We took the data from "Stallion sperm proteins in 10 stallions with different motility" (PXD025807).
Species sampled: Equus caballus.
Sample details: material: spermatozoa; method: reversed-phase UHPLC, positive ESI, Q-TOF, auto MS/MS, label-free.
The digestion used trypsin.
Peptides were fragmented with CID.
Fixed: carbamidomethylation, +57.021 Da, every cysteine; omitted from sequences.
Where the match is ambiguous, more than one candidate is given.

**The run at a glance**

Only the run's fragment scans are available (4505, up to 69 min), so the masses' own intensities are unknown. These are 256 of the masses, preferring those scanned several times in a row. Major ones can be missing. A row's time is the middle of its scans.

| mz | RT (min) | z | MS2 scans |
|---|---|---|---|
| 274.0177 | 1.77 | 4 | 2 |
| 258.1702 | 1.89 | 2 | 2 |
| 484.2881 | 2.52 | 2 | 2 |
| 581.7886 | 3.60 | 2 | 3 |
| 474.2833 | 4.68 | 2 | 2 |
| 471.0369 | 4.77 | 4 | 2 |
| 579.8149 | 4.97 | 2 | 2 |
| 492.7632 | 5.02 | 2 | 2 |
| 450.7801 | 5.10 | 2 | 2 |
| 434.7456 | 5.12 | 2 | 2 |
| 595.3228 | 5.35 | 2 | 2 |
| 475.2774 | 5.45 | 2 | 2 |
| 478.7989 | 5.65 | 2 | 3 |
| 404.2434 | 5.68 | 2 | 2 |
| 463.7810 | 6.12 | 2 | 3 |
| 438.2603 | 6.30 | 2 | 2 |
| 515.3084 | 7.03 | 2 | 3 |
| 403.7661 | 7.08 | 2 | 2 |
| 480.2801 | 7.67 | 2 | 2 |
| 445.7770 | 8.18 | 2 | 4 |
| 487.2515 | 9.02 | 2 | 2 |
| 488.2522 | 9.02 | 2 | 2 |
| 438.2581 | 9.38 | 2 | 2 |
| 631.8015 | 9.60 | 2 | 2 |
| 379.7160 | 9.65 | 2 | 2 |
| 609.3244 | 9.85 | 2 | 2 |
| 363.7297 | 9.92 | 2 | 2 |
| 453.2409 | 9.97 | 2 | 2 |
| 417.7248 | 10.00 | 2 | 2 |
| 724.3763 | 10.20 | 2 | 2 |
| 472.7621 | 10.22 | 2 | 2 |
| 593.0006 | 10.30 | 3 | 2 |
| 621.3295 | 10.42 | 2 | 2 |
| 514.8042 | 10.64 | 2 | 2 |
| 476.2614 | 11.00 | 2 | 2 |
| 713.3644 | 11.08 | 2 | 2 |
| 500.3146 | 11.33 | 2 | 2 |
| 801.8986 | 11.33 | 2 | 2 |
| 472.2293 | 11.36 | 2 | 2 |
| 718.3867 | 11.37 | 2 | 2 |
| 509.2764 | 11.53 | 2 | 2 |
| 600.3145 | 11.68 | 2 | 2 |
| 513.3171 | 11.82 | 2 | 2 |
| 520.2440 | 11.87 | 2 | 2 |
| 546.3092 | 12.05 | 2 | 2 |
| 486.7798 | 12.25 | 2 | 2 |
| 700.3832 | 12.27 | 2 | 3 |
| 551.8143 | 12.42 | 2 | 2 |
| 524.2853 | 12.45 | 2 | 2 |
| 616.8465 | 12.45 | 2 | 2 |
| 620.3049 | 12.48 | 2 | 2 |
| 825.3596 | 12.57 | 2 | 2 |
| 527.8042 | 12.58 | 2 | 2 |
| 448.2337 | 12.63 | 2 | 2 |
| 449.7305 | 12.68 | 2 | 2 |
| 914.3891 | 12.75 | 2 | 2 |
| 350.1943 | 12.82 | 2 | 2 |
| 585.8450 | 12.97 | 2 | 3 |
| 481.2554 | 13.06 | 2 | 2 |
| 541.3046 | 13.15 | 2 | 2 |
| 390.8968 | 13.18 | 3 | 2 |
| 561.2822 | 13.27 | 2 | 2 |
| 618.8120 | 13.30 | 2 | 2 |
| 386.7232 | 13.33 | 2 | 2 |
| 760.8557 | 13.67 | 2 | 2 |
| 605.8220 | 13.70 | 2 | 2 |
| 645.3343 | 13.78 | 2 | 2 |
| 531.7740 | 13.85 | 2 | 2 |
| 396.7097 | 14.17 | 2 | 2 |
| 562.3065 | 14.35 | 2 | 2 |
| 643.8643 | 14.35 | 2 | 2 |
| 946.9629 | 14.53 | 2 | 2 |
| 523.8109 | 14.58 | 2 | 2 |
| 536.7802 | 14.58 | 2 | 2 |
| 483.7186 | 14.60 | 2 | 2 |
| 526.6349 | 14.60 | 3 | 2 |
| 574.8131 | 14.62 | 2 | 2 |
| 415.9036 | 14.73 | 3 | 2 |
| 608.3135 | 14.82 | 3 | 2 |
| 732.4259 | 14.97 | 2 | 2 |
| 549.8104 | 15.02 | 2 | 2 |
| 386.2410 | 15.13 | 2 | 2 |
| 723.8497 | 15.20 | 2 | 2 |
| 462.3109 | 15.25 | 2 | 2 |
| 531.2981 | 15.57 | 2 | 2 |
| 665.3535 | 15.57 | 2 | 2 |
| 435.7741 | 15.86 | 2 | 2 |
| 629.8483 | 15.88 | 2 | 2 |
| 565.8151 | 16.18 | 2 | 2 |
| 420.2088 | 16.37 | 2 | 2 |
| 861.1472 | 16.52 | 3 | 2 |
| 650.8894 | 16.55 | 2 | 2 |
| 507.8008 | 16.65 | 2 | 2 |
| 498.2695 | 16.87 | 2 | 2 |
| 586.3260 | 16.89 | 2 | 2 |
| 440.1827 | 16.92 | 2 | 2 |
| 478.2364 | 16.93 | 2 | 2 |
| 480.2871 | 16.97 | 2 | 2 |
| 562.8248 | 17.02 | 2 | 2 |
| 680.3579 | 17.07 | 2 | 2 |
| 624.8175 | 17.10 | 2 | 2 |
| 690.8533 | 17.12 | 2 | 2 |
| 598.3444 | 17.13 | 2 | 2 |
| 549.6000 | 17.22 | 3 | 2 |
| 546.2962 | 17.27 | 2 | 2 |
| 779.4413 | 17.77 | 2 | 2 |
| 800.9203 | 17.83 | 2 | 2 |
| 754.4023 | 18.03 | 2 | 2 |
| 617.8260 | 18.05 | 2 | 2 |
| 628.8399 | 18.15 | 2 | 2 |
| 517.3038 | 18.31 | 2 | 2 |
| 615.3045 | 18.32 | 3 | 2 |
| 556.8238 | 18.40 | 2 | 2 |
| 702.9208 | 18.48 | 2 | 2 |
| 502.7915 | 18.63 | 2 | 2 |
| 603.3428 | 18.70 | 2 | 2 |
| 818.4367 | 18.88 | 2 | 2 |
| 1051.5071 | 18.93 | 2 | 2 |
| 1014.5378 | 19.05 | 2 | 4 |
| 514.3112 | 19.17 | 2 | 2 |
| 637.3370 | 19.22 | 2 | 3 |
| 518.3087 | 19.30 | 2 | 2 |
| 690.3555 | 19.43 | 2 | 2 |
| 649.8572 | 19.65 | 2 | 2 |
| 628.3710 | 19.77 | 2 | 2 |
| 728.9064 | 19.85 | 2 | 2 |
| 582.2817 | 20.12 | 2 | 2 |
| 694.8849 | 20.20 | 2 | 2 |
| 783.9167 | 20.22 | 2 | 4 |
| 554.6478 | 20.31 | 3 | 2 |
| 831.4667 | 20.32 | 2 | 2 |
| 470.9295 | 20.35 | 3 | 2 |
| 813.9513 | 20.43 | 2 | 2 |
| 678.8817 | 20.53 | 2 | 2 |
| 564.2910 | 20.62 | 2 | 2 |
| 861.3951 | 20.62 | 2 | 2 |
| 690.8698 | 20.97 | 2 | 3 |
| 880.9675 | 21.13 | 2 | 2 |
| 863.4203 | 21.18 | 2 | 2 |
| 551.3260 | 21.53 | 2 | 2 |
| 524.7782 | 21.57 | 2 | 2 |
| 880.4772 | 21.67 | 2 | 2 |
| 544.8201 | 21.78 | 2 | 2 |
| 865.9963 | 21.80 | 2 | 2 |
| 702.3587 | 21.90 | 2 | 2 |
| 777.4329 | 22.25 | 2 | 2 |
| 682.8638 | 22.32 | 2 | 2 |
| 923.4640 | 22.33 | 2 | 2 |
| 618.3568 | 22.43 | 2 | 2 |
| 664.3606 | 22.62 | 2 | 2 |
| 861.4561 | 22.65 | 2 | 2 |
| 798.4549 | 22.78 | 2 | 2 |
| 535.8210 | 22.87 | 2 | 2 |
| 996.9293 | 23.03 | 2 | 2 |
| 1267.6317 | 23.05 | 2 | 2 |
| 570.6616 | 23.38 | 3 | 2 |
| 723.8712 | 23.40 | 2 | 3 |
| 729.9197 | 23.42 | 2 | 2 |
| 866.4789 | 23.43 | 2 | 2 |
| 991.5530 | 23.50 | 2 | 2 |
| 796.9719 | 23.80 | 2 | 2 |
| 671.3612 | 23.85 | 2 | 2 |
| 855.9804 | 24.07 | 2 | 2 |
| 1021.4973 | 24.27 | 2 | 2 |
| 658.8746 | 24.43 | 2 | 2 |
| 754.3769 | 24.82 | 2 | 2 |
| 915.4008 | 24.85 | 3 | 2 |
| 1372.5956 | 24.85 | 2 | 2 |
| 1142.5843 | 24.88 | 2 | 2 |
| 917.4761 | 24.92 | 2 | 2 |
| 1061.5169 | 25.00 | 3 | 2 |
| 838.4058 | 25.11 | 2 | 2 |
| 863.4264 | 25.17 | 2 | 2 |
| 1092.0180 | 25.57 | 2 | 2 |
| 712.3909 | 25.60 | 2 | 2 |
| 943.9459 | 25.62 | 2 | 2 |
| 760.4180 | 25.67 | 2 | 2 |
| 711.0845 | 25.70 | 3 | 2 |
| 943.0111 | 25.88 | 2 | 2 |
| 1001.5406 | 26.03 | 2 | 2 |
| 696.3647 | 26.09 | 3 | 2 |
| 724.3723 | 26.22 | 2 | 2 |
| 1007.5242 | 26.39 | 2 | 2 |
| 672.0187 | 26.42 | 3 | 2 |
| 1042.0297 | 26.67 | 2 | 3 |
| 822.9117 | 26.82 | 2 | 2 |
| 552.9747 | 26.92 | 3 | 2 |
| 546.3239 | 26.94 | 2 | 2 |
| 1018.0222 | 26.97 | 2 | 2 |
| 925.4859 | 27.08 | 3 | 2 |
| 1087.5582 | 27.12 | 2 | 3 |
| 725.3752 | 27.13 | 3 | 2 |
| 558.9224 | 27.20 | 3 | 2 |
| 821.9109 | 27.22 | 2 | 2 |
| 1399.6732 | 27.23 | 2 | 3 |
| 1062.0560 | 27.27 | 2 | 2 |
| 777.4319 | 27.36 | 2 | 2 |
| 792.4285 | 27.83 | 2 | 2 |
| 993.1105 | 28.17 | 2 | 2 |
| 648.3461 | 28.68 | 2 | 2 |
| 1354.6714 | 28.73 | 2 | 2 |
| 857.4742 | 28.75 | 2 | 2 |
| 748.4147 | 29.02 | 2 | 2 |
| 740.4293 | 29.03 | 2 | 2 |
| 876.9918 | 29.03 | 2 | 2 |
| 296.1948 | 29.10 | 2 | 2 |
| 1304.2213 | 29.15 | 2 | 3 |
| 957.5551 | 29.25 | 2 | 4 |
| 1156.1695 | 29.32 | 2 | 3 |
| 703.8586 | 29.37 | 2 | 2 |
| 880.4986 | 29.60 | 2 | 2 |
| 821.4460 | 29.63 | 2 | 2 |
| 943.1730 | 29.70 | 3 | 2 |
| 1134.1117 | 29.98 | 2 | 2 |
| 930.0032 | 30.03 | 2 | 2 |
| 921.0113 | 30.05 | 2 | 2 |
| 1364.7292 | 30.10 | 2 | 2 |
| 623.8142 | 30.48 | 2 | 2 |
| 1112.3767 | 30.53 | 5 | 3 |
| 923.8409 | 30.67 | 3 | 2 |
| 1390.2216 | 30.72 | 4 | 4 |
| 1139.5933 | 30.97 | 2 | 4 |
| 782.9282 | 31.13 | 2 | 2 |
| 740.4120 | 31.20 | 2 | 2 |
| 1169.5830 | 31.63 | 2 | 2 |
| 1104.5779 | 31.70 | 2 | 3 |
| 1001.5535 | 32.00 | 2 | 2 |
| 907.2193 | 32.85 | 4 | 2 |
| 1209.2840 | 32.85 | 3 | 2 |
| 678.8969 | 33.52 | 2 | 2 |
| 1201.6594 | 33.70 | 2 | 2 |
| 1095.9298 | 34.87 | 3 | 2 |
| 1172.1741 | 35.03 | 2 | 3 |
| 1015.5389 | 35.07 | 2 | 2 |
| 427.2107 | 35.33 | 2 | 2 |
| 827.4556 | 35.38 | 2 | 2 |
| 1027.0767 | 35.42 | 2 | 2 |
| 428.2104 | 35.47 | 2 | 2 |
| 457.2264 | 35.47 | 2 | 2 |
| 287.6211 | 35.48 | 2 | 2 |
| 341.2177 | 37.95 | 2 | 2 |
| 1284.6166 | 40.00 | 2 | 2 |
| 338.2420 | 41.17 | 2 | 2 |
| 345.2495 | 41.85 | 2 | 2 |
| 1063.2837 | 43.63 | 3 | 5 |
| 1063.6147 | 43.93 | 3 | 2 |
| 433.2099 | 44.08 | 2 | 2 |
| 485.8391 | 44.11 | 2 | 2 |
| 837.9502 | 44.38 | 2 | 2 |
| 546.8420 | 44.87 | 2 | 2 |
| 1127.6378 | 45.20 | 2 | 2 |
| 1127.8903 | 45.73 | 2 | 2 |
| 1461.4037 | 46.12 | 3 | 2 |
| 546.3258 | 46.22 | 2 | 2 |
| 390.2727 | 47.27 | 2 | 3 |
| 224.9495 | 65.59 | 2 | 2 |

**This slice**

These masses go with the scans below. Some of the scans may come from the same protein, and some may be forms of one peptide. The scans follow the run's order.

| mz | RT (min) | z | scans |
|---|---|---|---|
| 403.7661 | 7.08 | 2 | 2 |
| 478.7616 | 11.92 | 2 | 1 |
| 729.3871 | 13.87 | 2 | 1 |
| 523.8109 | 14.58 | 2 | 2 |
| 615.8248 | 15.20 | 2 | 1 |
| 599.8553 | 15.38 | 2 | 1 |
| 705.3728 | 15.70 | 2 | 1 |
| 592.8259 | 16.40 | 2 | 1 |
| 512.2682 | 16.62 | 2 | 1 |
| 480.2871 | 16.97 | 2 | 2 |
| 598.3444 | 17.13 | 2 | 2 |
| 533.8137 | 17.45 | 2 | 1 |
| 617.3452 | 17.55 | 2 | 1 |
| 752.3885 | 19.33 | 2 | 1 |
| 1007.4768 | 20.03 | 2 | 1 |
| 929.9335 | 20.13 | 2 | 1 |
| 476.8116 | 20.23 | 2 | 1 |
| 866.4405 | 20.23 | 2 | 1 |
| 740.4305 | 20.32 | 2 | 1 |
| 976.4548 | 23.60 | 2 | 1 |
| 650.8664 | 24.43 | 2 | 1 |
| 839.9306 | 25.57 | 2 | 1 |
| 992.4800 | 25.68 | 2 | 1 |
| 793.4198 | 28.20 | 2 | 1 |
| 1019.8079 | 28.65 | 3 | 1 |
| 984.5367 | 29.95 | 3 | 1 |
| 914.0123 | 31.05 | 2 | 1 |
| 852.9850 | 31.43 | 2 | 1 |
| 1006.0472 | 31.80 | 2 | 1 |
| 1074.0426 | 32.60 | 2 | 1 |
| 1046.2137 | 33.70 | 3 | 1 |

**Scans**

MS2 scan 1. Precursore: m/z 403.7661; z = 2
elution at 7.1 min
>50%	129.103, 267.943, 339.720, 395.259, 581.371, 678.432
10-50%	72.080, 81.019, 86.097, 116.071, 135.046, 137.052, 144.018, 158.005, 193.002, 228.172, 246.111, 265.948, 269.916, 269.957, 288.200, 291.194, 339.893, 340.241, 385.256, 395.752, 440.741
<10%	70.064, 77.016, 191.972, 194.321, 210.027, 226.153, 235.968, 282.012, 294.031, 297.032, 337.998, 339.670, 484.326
Peak assignments: imm. P 70.064; imm. V 72.080; imm. L/I 86.097; b2 226.153; y2 288.200; y5^2 291.194; y6^2 339.720; y3 385.256; prec-17^2 395.259; y4 484.326; y5 581.371; y6 678.432
Top hit: KPPVPLR, almost certain
Source protein: Enkurin, TRPC channel interacting protein (ENKUR, F6VQA4)

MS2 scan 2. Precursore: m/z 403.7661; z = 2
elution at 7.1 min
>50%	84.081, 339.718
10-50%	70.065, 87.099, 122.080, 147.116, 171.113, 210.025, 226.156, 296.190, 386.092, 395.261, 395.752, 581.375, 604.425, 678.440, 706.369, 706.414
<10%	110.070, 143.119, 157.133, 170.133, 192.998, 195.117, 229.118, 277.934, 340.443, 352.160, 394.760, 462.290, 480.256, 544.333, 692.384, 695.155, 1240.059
Peak assignments: imm. P 70.065; imm. K-17 84.081; b2 226.156; y6^2 339.718; prec-18^2 394.760; y5 581.375; y6 678.440
Top hit: KPPVPLR, about even
Source protein: Enkurin, TRPC channel interacting protein (ENKUR, F6VQA4), if the peptide is right

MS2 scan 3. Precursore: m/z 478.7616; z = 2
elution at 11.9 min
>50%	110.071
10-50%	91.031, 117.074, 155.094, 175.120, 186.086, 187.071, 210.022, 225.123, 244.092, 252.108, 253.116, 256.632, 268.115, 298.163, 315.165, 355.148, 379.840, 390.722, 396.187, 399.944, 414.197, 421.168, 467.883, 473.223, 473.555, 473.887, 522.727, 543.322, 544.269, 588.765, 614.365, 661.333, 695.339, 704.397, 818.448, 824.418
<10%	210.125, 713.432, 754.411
Peak assignments: y1 175.120; b2 187.071; b3 244.092; b5-18 396.187; b5 414.197; y5 543.322; y6 614.365; y7 713.432
Top hit: AN(+0.98)GVAPTLGR, highly likely
Source protein: IQ domain-containing protein N (A0A9L0S995)

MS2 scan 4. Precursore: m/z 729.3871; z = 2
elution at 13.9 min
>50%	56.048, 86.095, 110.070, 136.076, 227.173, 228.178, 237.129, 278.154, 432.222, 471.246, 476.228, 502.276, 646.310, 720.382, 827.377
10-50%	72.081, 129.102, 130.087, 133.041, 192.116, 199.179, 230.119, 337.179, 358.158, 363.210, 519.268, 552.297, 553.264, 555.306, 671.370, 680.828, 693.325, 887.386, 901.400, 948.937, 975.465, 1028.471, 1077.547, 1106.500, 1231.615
Peak assignments: imm. L/I 86.095; imm. H 110.070; y1-18 129.102; y1-17 130.087; a2 199.179; b2 227.173; y6-17^2 337.179; int LDE 358.158; b4 471.246; b6 671.370; prec-18^2 720.382; b10 1077.547; y11 1231.615
Top hit: LLDELSPHTAPHK, highly likely
Source protein: Ferrochelatase (FECH, F6SY68)

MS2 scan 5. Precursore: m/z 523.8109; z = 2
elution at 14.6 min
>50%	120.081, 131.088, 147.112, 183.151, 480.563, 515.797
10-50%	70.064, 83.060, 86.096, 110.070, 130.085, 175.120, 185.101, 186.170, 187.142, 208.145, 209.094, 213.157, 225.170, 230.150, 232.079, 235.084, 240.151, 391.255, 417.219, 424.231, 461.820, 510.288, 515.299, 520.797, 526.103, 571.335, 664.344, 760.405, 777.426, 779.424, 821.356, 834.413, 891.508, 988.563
Peak assignments: imm. L/I 86.096; y1 175.120; prec-17^2 515.299; b5 571.335; y6 664.344; y7-17 760.405; y7 777.426
Top hit: RILMGSTLR, almost certain
Source protein: cAMP-dependent protein kinase type I-alpha regulatory subunit (PRKAR1A, A0A9L0TGY4)

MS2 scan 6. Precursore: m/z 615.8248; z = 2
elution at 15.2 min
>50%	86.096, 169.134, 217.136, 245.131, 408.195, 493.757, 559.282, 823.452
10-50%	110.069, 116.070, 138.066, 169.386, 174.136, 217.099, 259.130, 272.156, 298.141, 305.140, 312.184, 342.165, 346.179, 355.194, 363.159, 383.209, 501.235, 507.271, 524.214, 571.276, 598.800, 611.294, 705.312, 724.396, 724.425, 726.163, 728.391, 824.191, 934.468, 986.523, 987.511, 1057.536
Peak assignments: imm. L/I 86.096; imm. H 110.069; a2 217.136; b2 245.131; y2 312.184; y3 383.209; b3 408.195; y8^2 493.757; b4 507.271; y9^2 559.282; y5 611.294; y6 724.396; y7 823.452; y8 986.523
Top hit: LMYVINNAHR, almost certain
Source protein: Cilia- and flagella-associated protein 52 (CFAP52, F6SKR3)

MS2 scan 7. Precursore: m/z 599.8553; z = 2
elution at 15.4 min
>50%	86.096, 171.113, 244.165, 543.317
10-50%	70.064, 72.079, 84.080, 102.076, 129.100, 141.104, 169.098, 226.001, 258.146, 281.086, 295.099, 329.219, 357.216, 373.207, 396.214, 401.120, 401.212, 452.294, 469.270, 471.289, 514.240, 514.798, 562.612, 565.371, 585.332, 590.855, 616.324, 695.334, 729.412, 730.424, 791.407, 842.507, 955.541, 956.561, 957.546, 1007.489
Peak assignments: imm. P 70.064; imm. V 72.079; imm. K-17 84.080; imm. L/I 86.096; b2 171.113; y2 244.165; b3 258.146; a4 329.219; b4 357.216; y3 373.207; b5-18 452.294; b9-18^2 469.270; y8^2 471.289; y9^2 514.798; y10^2 543.317; b6-18 565.371; prec-18^2 590.855; y5 616.324; y6 729.412; y7 842.507; b9 955.541
Top hit: LGSVLLKDEPK, almost certain
Source protein: Fibrous sheath CABYR binding protein (A0A9L0TGR2)

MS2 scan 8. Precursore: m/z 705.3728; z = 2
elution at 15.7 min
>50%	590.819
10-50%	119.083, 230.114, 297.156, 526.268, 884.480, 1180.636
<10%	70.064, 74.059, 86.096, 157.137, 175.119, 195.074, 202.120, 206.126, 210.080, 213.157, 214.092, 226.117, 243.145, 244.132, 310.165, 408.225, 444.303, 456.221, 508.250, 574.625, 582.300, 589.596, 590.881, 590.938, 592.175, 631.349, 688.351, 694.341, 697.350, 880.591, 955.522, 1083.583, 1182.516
Peak assignments: imm. P 70.064; a1 74.059; imm. L/I 86.096; y1 175.119; a2 202.120; int QP 226.117; b2 230.114; int PQA 297.156; b5-18 508.250; b5 526.268; y11-17^2 582.300; y11^2 590.819; b7 694.341; y8 884.480; y9 955.522; y10 1083.583; y11 1180.636
Top hit: TQPQAPAEAEVLR, almost certain
Source protein: IQ domain-containing protein N (A0A9L0S995)

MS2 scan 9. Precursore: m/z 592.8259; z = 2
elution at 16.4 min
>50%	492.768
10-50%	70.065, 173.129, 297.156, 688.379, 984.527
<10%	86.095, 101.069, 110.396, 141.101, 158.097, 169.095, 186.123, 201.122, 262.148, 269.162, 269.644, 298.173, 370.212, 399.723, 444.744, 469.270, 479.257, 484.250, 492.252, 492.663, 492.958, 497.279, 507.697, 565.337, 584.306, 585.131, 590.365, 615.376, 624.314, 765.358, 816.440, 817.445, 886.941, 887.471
Peak assignments: imm. P 70.065; imm. L/I 86.095; imm. Q 101.069; int PA-28 141.101; int PA 169.095; a2 173.129; b2 201.122; y2 262.148; int PAQ 297.156; b3 298.173; y7-18^2 399.723; b5-18 479.257; y9-17^2 484.250; y4 492.252; y9^2 492.768; b5 497.279; prec-17^2 584.306; int PAQPVM 624.314; y6 688.379; y7 816.440; y8 887.471; y9 984.527
Top hit: SLPAQPVMVSR, almost certain
Source protein: IQ domain-containing protein N (A0A9L0S995)

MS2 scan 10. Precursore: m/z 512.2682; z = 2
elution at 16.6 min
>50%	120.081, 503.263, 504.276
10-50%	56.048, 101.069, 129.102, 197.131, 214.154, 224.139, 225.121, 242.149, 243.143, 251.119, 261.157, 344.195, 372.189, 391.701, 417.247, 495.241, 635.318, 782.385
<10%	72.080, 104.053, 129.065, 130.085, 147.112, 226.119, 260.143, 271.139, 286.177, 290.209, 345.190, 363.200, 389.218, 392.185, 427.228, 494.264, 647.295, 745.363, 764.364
Peak assignments: imm. V 72.080; a1 101.069; imm. M 104.053; imm. F 120.081; y1-18 129.102; y1-17 130.085; y1 147.112; a2 214.154; b2-18 224.139; b2-17 225.121; b2 242.149; y2-18 243.143; y2 261.157; int GVN 271.139; b3-17 372.189; b3 389.218; y7^2 391.701; y4 417.247; prec-18^2 503.263; y5 504.276; y6 635.318; b6-17 647.295; b7-18 745.363; y7-18 764.364; y7 782.385
Top hit: QLFMSGVNK, almost certain
Source protein: ADP/ATP translocase (SLC25A31, F7DPW3)

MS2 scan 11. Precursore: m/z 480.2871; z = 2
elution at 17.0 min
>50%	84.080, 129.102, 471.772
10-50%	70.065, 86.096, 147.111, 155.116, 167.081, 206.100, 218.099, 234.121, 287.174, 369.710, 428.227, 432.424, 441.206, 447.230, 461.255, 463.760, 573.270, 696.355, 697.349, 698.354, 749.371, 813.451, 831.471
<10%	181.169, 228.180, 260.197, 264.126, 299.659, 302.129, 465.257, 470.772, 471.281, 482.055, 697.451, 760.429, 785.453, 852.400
Peak assignments: imm. K-17 84.080; imm. L/I 86.096; y1-18 129.102; y1 147.111; y2 260.197; b3 287.174; prec-18^2 471.281; prec-17^2 471.772; y6 760.429; b7 813.451; y7 831.471
Top hit: KASWNLLK, almost certain
Source protein: Izumo sperm-oocyte fusion 1 (IZUMO1, A0A3Q2KUM8)

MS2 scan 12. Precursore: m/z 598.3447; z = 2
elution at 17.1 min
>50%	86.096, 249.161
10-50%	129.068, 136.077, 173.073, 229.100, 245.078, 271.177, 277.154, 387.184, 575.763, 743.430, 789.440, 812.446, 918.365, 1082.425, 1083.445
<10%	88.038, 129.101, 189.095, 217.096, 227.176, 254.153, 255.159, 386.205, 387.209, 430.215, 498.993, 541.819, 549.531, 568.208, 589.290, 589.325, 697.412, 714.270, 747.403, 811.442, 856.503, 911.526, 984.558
Peak assignments: imm. L/I 86.096; b3-18 254.153; y6 697.412; b8 811.442
Top hit: ASLINSQPLPR, about even
Source protein: RAN binding protein 17 (RANBP17, A0A3Q2I5V0), if the peptide is right

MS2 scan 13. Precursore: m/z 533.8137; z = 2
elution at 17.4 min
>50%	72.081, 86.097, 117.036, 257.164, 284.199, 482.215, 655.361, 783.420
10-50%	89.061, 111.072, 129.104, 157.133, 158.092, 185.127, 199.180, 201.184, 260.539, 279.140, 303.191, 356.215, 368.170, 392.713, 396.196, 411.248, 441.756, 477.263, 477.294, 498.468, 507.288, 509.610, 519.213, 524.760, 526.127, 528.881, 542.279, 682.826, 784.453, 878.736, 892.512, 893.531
Peak assignments: imm. V 72.081; imm. L/I 86.097; a2 157.133; y1-17 158.092; b2 185.127; y2-17 257.164; b3 284.199; int MHV 368.170; y3 411.248; y7^2 441.756; y8^2 477.263; y4 542.279; y5 655.361; y6 783.420; b8 892.512
Top hit: IAVQLMHVR, almost certain
Source protein: Sperm flagellar 2 (SPEF2, A0A3Q2H8G0)

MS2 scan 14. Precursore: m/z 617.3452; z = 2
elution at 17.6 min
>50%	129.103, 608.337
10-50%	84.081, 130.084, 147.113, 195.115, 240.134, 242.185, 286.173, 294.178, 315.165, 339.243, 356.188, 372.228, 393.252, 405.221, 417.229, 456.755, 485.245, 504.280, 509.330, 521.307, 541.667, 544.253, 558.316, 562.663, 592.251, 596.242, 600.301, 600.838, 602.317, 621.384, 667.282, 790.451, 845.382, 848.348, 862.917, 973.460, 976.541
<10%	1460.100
Peak assignments: imm. K-17 84.081; y1-18 129.103; y1-17 130.084; y1 147.113; b2-18 240.134; y2 294.178; y3 393.252; y4-17 504.280; y4 521.307; prec-18^2 608.337; y8 976.541
Top hit: EKENLVQVFK, almost certain
Source protein: Distal membrane arm assembly component 2 like (DMAC2L, A0A9L0S894)

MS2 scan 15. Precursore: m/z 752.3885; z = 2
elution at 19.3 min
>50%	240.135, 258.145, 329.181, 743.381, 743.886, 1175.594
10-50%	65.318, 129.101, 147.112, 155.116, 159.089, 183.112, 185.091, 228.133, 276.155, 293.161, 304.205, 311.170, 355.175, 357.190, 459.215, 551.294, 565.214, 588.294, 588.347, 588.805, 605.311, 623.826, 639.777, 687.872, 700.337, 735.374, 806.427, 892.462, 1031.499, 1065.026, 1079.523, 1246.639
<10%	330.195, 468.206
Peak assignments: y1-18 129.101; y1 147.112; imm. W 159.089; b2-18 240.135; b2 258.145; y2 276.155; b3-18 311.170; b3 329.181; int APW 355.175; y10^2 588.294; y5 605.311; y11^2 623.826; y12^2 687.872; prec-18^2 743.381; prec-17^2 743.886; y8 892.462; y10 1175.594; y11 1246.639
Top hit: EKAPWSSLSIEEK, almost certain
Source protein: Cytochrome c oxidase subunit 4 isoform 1, mitochondrial (COX4I1, F6ZKC8)

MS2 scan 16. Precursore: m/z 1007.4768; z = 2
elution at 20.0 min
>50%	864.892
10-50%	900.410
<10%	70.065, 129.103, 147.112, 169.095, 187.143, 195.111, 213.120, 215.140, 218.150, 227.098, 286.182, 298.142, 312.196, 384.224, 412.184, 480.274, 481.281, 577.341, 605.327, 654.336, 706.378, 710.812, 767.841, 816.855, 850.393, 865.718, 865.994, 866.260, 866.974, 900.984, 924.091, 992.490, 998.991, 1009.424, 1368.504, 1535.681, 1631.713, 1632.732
Peak assignments: imm. P 70.065; y1-18 129.103; y1 147.112; a2 187.143; int PP 195.111; b2 215.140; y2 218.150; b3 286.182; int PEA 298.142; b5 480.274; b6 577.341; int PPPEAL 605.327; b7 706.378; y12-17^2 710.812; y13^2 767.841; y15^2 864.892; y16^2 900.410; y8 1009.424; y14 1631.713
Top hit: TLAPPPEALDCPTCCLAK, almost certain
Source protein: BTB domain-containing protein (LOC100066986, F7A6Z7)

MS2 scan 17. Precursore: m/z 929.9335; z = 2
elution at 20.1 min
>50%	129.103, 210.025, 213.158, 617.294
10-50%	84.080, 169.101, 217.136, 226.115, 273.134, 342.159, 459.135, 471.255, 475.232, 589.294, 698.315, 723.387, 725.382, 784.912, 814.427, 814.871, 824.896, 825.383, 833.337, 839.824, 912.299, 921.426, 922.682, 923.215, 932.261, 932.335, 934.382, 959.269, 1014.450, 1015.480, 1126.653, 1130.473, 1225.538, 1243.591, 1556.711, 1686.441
Peak assignments: imm. K-17 84.080; b5 617.294; y5 725.382; prec-17^2 921.426; y7 1014.450; y9-17 1225.538
Top hit: KEDMILDCELNWHR, about even
Source protein: Izumo sperm-oocyte fusion 1 (IZUMO1, A0A3Q2KUM8), if the peptide is right

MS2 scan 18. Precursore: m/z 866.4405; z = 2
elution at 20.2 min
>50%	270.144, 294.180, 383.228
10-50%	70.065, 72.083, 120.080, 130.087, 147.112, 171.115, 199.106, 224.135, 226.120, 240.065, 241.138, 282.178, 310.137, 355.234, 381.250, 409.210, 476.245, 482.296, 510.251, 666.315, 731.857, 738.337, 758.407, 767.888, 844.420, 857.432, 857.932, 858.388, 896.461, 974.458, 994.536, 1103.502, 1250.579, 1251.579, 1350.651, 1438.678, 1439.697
Peak assignments: imm. P 70.065; imm. V 72.083; imm. F 120.080; y1-17 130.087; y1 147.112; a2 171.115; b2 199.106; b3 270.144; int PAL 282.178; y2 294.180; a4 355.234; int PALV 381.250; b4 383.228; y3 409.210; b5 482.296; y4 510.251; y11-18^2 666.315; y12^2 731.857; y6 738.337; b7 758.407; prec-18^2 857.432; prec-17^2 857.932; y8 974.458; b9 994.536; y9 1103.502; y10 1250.579; y10 isotope 1251.579; b13 1438.678
Top hit: TPALVFEHVNNTDFK, almost certain
Source protein: Casein kinase II subunit alpha (A0A3Q2I8V6)

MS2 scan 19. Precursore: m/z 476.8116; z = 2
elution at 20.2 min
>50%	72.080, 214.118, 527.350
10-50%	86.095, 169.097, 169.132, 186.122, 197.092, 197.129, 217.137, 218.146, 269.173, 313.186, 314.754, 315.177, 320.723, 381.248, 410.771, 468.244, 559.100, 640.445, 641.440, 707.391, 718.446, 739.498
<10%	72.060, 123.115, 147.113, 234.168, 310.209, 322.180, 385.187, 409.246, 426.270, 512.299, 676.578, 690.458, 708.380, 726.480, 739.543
Peak assignments: imm. V 72.080; imm. L/I 86.095; y1 147.113; int PV-28 169.132; a2 186.122; b2-17 197.092; int PV 197.129; b2 214.118; y2 218.146; int VIP 310.209; b3 313.186; y6^2 320.723; int PVIA 381.248; b4-17 409.246; b4 426.270; y5 527.350; y6 640.445; b7-17 718.446; y7 739.498
Top hit: VNVIPVIAK, highly likely
Source protein: Septin 10 (SEPTIN10, A0A9L0T5S2)

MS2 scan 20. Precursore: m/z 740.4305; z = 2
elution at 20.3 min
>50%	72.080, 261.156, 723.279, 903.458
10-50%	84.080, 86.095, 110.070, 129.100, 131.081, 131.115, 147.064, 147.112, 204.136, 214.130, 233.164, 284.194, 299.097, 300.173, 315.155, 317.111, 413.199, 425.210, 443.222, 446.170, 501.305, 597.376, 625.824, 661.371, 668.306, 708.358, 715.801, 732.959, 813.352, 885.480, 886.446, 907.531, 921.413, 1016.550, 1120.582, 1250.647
Peak assignments: imm. V 72.080; imm. K-17 84.080; imm. L/I 86.095; y1 147.112; y2 204.136; b2 214.130; y3 261.156; y5-17 443.222; b9 907.531
Top hit: GRPVLELAALQAGGK, highly likely
Source protein: Doublecortin domain containing 2C (DCDC2C, A0A3Q2HP40)

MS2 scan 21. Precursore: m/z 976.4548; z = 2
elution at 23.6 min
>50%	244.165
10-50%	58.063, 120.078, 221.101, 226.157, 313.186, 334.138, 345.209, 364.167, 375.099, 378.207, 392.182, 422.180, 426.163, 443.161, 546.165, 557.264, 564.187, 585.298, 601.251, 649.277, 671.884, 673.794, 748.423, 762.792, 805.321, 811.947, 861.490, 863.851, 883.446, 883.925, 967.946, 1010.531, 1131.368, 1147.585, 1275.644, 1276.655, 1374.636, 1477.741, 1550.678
Peak assignments: y2 244.165; y3 345.209; b5-18 546.165; b12^2 673.794; b7 805.321; prec-17^2 967.946; y9 1010.531; y10 1147.585; y11 1275.644; y11 isotope 1276.655
Top hit: GEMMDLQHGSLFFNTPK, highly likely
Source protein: L-lactate dehydrogenase (LDHC, A0A5F5PIH4)

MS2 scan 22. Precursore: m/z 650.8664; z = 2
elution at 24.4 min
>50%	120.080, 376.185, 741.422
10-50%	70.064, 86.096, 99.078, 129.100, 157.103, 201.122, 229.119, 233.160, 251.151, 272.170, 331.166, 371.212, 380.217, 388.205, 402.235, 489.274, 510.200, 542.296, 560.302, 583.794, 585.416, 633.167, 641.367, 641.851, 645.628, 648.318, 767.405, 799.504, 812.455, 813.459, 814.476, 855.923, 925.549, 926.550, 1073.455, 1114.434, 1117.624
Peak assignments: imm. P 70.064; imm. L/I 86.096; imm. F 120.080; a2 201.122; b2 229.119; y2 272.170; y7^2 371.212; b3 376.185; b4 489.274; b5-18 542.296; b5 560.302; prec-18^2 641.851; y7 741.422; y8 812.455; y9 925.549; y9 isotope 926.550
Top hit: DLFLAPSTLAPR, highly likely
Source protein: Uncharacterized protein (LOC100629521, A0A3Q2KZ83)

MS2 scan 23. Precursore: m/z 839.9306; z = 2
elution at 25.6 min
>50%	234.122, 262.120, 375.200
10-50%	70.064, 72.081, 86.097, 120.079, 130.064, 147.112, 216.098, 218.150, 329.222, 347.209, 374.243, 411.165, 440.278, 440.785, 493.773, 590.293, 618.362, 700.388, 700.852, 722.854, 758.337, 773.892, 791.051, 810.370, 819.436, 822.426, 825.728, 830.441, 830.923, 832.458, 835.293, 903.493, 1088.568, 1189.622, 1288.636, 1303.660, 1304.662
Peak assignments: imm. V 72.081; imm. L/I 86.097; imm. F 120.079; y1 147.112; int NT 216.098; y2 218.150; a2 234.122; b2 262.120; a3 347.209; y4 374.243; b3 375.200; b5 590.293; y6 618.362; b7-17 758.337; y15-17^2 773.892; prec-18^2 830.441; prec-17^2 830.923; y8 832.458; y9 903.493; y11 1088.568; y12 1189.622; y13 1303.660; y13 isotope 1304.662
Top hit: NFINTNAADVIMGVAK with an M+1 precursor, highly likely; alternatively NFIN(+0.98)TNAADVIMGVAK, less likely
Source protein: Enkurin, TRPC channel interacting protein (ENKUR, F6VQA4)

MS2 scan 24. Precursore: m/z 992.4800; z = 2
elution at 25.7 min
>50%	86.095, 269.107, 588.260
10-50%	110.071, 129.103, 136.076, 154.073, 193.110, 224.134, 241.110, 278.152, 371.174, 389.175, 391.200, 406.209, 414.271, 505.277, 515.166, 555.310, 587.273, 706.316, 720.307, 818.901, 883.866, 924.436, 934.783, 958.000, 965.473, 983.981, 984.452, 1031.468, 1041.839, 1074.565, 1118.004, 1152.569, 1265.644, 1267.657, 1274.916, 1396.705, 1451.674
Peak assignments: imm. L/I 86.095; imm. H 110.071; imm. Y 136.076; a2 241.110; b2 269.107; y2 278.152; y4 406.209; y5 505.277; b5 588.260; prec-17^2 983.981; b9 1031.468; y12 1265.644; y13 1396.705
Top hit: HMGYVMAQLDGLYVGAMK, highly likely
Source protein: Phospholipase B-like (PLBD1, A0A9L0S1D6)

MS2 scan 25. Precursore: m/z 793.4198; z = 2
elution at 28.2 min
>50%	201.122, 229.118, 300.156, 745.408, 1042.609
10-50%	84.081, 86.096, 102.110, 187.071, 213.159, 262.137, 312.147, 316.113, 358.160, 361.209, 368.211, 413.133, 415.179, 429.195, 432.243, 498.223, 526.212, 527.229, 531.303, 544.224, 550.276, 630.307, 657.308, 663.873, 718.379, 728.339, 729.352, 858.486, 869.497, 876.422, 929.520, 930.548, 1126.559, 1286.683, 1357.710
Peak assignments: imm. K-17 84.081; imm. L/I 86.096; int AD 187.071; a2 201.122; int LV 213.159; b2 229.118; y2 262.137; b3 300.156; int ADE 316.113; int DEL 358.160; y3 361.209; b4 415.179; int LADE 429.195; y4 432.243; b5-18 526.212; y5 531.303; b5 544.224; b6 657.308; b7 728.339; y7 745.408; y8 858.486; y9 929.520; y10 1042.609; y12 1286.683; y13 1357.710
Top hit: DLADELALVDVAVDK, almost certain
Source protein: L-lactate dehydrogenase (LDHC, A0A5F5PIH4)

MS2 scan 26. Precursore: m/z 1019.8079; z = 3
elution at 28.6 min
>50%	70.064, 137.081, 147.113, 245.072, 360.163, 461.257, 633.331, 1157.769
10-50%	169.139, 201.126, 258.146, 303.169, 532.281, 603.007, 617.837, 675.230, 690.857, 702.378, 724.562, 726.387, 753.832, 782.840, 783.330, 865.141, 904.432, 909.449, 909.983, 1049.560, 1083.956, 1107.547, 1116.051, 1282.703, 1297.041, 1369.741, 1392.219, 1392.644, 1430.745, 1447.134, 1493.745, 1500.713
Peak assignments: imm. P 70.064; y1 147.113; y2-17 258.146; y3 461.257; y4 532.281; y12^2 782.840; b9 1049.560; b24-18^2 1447.134; b13 1493.745
Top hit: SFIKDYPVVSIEDPFDQDDWEAWQK, about even
Source protein: phosphopyruvate hydratase (ENO1, A0A3Q2IEM4), if the peptide is right

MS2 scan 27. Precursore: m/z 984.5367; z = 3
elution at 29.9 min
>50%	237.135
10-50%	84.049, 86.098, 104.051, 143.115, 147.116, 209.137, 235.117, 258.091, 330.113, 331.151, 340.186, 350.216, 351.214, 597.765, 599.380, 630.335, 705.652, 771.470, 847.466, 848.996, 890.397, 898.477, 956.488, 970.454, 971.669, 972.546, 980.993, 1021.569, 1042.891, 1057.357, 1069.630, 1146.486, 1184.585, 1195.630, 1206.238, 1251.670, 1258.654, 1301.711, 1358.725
Peak assignments: imm. L/I 86.098; imm. M 104.051; a2 209.137; b2 237.135; int PLE 340.186; b3 350.216; y5 599.380; y7 771.470; y16^2 847.466; y18^2 972.546; y10 1069.630; b11 1258.654; y24^2 1301.711
Top hit: VHITDMTLPHLPGLEDLGIQATPLELK, highly likely
Source protein: NADH dehydrogenase [ubiquinone] 1 alpha subcomplex subunit 9, mitochondrial (K9K273)

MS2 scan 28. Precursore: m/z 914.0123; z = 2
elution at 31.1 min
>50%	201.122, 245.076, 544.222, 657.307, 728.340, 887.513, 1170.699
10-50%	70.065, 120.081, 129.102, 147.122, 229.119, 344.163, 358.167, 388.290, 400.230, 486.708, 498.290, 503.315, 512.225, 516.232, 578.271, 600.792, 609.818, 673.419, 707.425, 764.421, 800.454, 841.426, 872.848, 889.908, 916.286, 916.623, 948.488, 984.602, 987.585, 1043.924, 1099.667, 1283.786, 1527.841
Relative to scan 25, the neutral mass is about 241.18 Da heavier. Shared peaks include scan 25's b2, b5, b6 and b7. Shifted by that mass: scan 25's y2 to 503.315 (y4 here), y4 to 673.419 (y6 here), y8 to 1099.667 (y10 here), y9 to 1170.699 (y11 here), y10 to 1283.786 (y12 here).
Peak assignments: y1-18 129.102; a2 201.122; b2 229.119; int DE 245.076; y3 388.290; y4 503.315; b5 544.222; b6 657.307; y6 673.419; b7 728.340; y14^2 764.421; b8 841.426; y8 887.513; y10 1099.667; y11 1170.699; y12 1283.786; y14 1527.841
Top hit: DLADELALVDVAVDKLK, almost certain
Source protein: L-lactate dehydrogenase (LDHC, A0A5F5PIH4)

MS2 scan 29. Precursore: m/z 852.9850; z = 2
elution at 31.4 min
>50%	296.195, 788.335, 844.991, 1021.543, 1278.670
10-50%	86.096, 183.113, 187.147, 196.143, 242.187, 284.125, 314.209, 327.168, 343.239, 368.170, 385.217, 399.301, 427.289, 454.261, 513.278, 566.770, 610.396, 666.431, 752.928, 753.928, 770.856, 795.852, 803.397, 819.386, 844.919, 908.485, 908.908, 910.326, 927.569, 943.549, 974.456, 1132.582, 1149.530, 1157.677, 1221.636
Peak assignments: imm. L/I 86.096; b2-18 183.113; b3-18 296.195; b3 314.209; y3 385.217; b4 427.289; y4 513.278; y13^2 752.928; y8 1021.543; y11 1278.670
Top hit: VTLLGSIIFTFQHTK, highly likely
Source protein: Transmembrane protein 38B (TMEM38B, F7BD42)

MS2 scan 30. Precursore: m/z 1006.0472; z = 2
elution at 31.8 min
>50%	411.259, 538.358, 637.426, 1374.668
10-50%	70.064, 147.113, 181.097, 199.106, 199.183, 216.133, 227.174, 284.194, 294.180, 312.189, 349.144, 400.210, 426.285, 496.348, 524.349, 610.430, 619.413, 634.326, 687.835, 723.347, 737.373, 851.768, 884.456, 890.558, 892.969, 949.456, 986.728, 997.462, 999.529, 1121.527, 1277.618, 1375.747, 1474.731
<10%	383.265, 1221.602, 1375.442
Peak assignments: imm. P 70.064; y1 147.113; int PT-18 181.097; int PT 199.106; a2 199.183; b2 227.174; int LPT-18 294.180; int LPT 312.189; int PTLV 411.259; b5 538.358; b6-18 619.413; y5 634.326; b6 637.426; y12^2 687.835; y13^2 737.373; y16-17^2 884.456; b9 890.558; y16^2 892.969; y9 1121.527; y11 1277.618; y12 1374.668
Top hit: LLPTLVPGVENMLMQVEK, highly likely
Source protein: EF-hand calcium binding domain 5 (EFCAB5, A0A9L0S424)

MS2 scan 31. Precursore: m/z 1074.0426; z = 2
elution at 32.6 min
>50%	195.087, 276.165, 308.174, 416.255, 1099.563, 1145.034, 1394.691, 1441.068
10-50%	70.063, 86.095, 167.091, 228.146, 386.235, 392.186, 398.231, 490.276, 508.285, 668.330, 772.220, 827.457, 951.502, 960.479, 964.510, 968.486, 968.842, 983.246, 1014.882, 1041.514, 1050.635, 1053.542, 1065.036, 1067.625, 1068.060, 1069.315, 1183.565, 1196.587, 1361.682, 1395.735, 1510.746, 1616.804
Peak assignments: imm. L/I 86.095; a2 167.091; b2 195.087; y2 276.165; b3 308.174; b5-18 490.276; b5 508.285; y8 951.502; b9 964.510; y17-17^2 968.486; prec-18^2 1065.036; y10 1183.565; b11 1196.587; y12 1395.735; y13 1510.746
Top hit: HGLTVEDLVMTGINYLDTR, highly likely
Source protein: Outer dynein arm-docking complex subunit 4 (CNP, F6T4B2)

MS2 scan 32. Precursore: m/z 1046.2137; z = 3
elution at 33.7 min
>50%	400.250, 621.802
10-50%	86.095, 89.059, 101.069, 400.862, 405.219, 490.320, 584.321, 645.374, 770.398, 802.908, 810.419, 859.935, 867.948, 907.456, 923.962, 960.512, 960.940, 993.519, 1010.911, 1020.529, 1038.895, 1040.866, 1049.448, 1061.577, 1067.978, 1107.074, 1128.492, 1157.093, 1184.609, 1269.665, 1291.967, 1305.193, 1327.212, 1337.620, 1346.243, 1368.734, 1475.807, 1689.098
Peak assignments: imm. L/I 86.095; y4 584.321; y5 770.398; y6 907.456; y7 1020.529; b20-17^2 1107.074; y21^2 1269.665; y12 1475.807
Top hit: LLQDENLHVLNEDQALSALLHWVYFR, about even
Source protein: BTB domain-containing protein (LOC100066986, F7A6Z7), if the peptide is right

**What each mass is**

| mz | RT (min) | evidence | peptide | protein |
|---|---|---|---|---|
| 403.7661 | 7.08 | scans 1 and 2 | KPPVPLR | ENKUR |
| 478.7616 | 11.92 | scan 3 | AN(+0.98)GVAPTLGR | IQ domain-containing protein N (A0A9L0S995) |
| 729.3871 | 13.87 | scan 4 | LLDELSPHTAPHK | FECH |
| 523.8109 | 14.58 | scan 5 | RILMGSTLR | PRKAR1A |
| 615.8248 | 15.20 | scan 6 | LMYVINNAHR | CFAP52 |
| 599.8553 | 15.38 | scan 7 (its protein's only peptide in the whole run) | LGSVLLKDEPK | Fibrous sheath CABYR binding protein (A0A9L0TGR2) (rests on one peptide) |
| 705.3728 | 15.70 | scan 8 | TQPQAPAEAEVLR | IQ domain-containing protein N (A0A9L0S995) |
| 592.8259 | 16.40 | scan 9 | SLPAQPVMVSR | IQ domain-containing protein N (A0A9L0S995) |
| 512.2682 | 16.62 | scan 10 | QLFMSGVNK | SLC25A31 |
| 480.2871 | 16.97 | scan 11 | KASWNLLK | IZUMO1 |
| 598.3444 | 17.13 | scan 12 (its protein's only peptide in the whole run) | ASLINSQPLPR (uncertain) | RANBP17, if the peptide is right (rests on one peptide) |
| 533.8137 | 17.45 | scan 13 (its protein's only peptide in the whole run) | IAVQLMHVR | SPEF2 (rests on one peptide) |
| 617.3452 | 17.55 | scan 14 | EKENLVQVFK | DMAC2L |
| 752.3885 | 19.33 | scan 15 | EKAPWSSLSIEEK | COX4I1 |
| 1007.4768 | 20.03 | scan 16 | TLAPPPEALDCPTCCLAK | BTB domain-containing protein (F7A6Z7) |
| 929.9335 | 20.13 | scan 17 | KEDMILDCELNWHR (uncertain) | IZUMO1, if the peptide is right |
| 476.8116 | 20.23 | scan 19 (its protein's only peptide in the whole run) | VNVIPVIAK | SEPTIN10 (rests on one peptide) |
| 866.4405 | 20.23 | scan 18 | TPALVFEHVNNTDFK | Casein kinase II subunit alpha (A0A3Q2I8V6) |
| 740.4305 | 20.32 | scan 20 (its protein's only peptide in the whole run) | GRPVLELAALQAGGK | DCDC2C (rests on one peptide) |
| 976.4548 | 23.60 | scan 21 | GEMMDLQHGSLFFNTPK | LDHC |
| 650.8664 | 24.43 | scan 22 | DLFLAPSTLAPR | Uncharacterized protein (A0A3Q2KZ83) |
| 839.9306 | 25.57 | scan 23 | NFINTNAADVIMGVAK with an M+1 precursor | ENKUR |
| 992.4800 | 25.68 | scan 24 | HMGYVMAQLDGLYVGAMK | PLBD1 |
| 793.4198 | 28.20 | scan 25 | DLADELALVDVAVDK | LDHC |
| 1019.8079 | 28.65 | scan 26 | SFIKDYPVVSIEDPFDQDDWEAWQK (uncertain) | ENO1, if the peptide is right |
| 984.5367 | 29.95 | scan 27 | VHITDMTLPHLPGLEDLGIQATPLELK | NADH dehydrogenase [ubiquinone] 1 alpha subcomplex subunit 9, mitochondrial (K9K273) |
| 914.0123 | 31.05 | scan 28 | DLADELALVDVAVDKLK | LDHC |
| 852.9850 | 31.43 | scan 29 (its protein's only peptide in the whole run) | VTLLGSIIFTFQHTK | TMEM38B (rests on one peptide) |
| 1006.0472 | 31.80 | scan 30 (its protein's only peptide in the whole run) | LLPTLVPGVENMLMQVEK | EFCAB5 (rests on one peptide) |
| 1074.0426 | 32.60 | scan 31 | HGLTVEDLVMTGINYLDTR | CNP |
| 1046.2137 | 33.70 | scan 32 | LLQDENLHVLNEDQALSALLHWVYFR (uncertain) | BTB domain-containing protein (F7A6Z7), if the peptide is right |

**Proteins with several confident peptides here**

- Scans 1 and 23: 2 peptides of Enkurin, TRPC channel interacting protein (ENKUR, F6VQA4). These scans cover residues 85-91 and 104-119 of its 255 residues. Scan 2 may belong here too.
- Scans 3, 8 and 9: 3 peptides of IQ domain-containing protein N (A0A9L0S995). These scans cover residues 163-173, 291-303 and 1765-1774 of its 3469 residues.
- Scans 21, 25 and 28: 3 peptides of L-lactate dehydrogenase (LDHC, A0A5F5PIH4). These scans cover residues 43-76 of its 332 residues.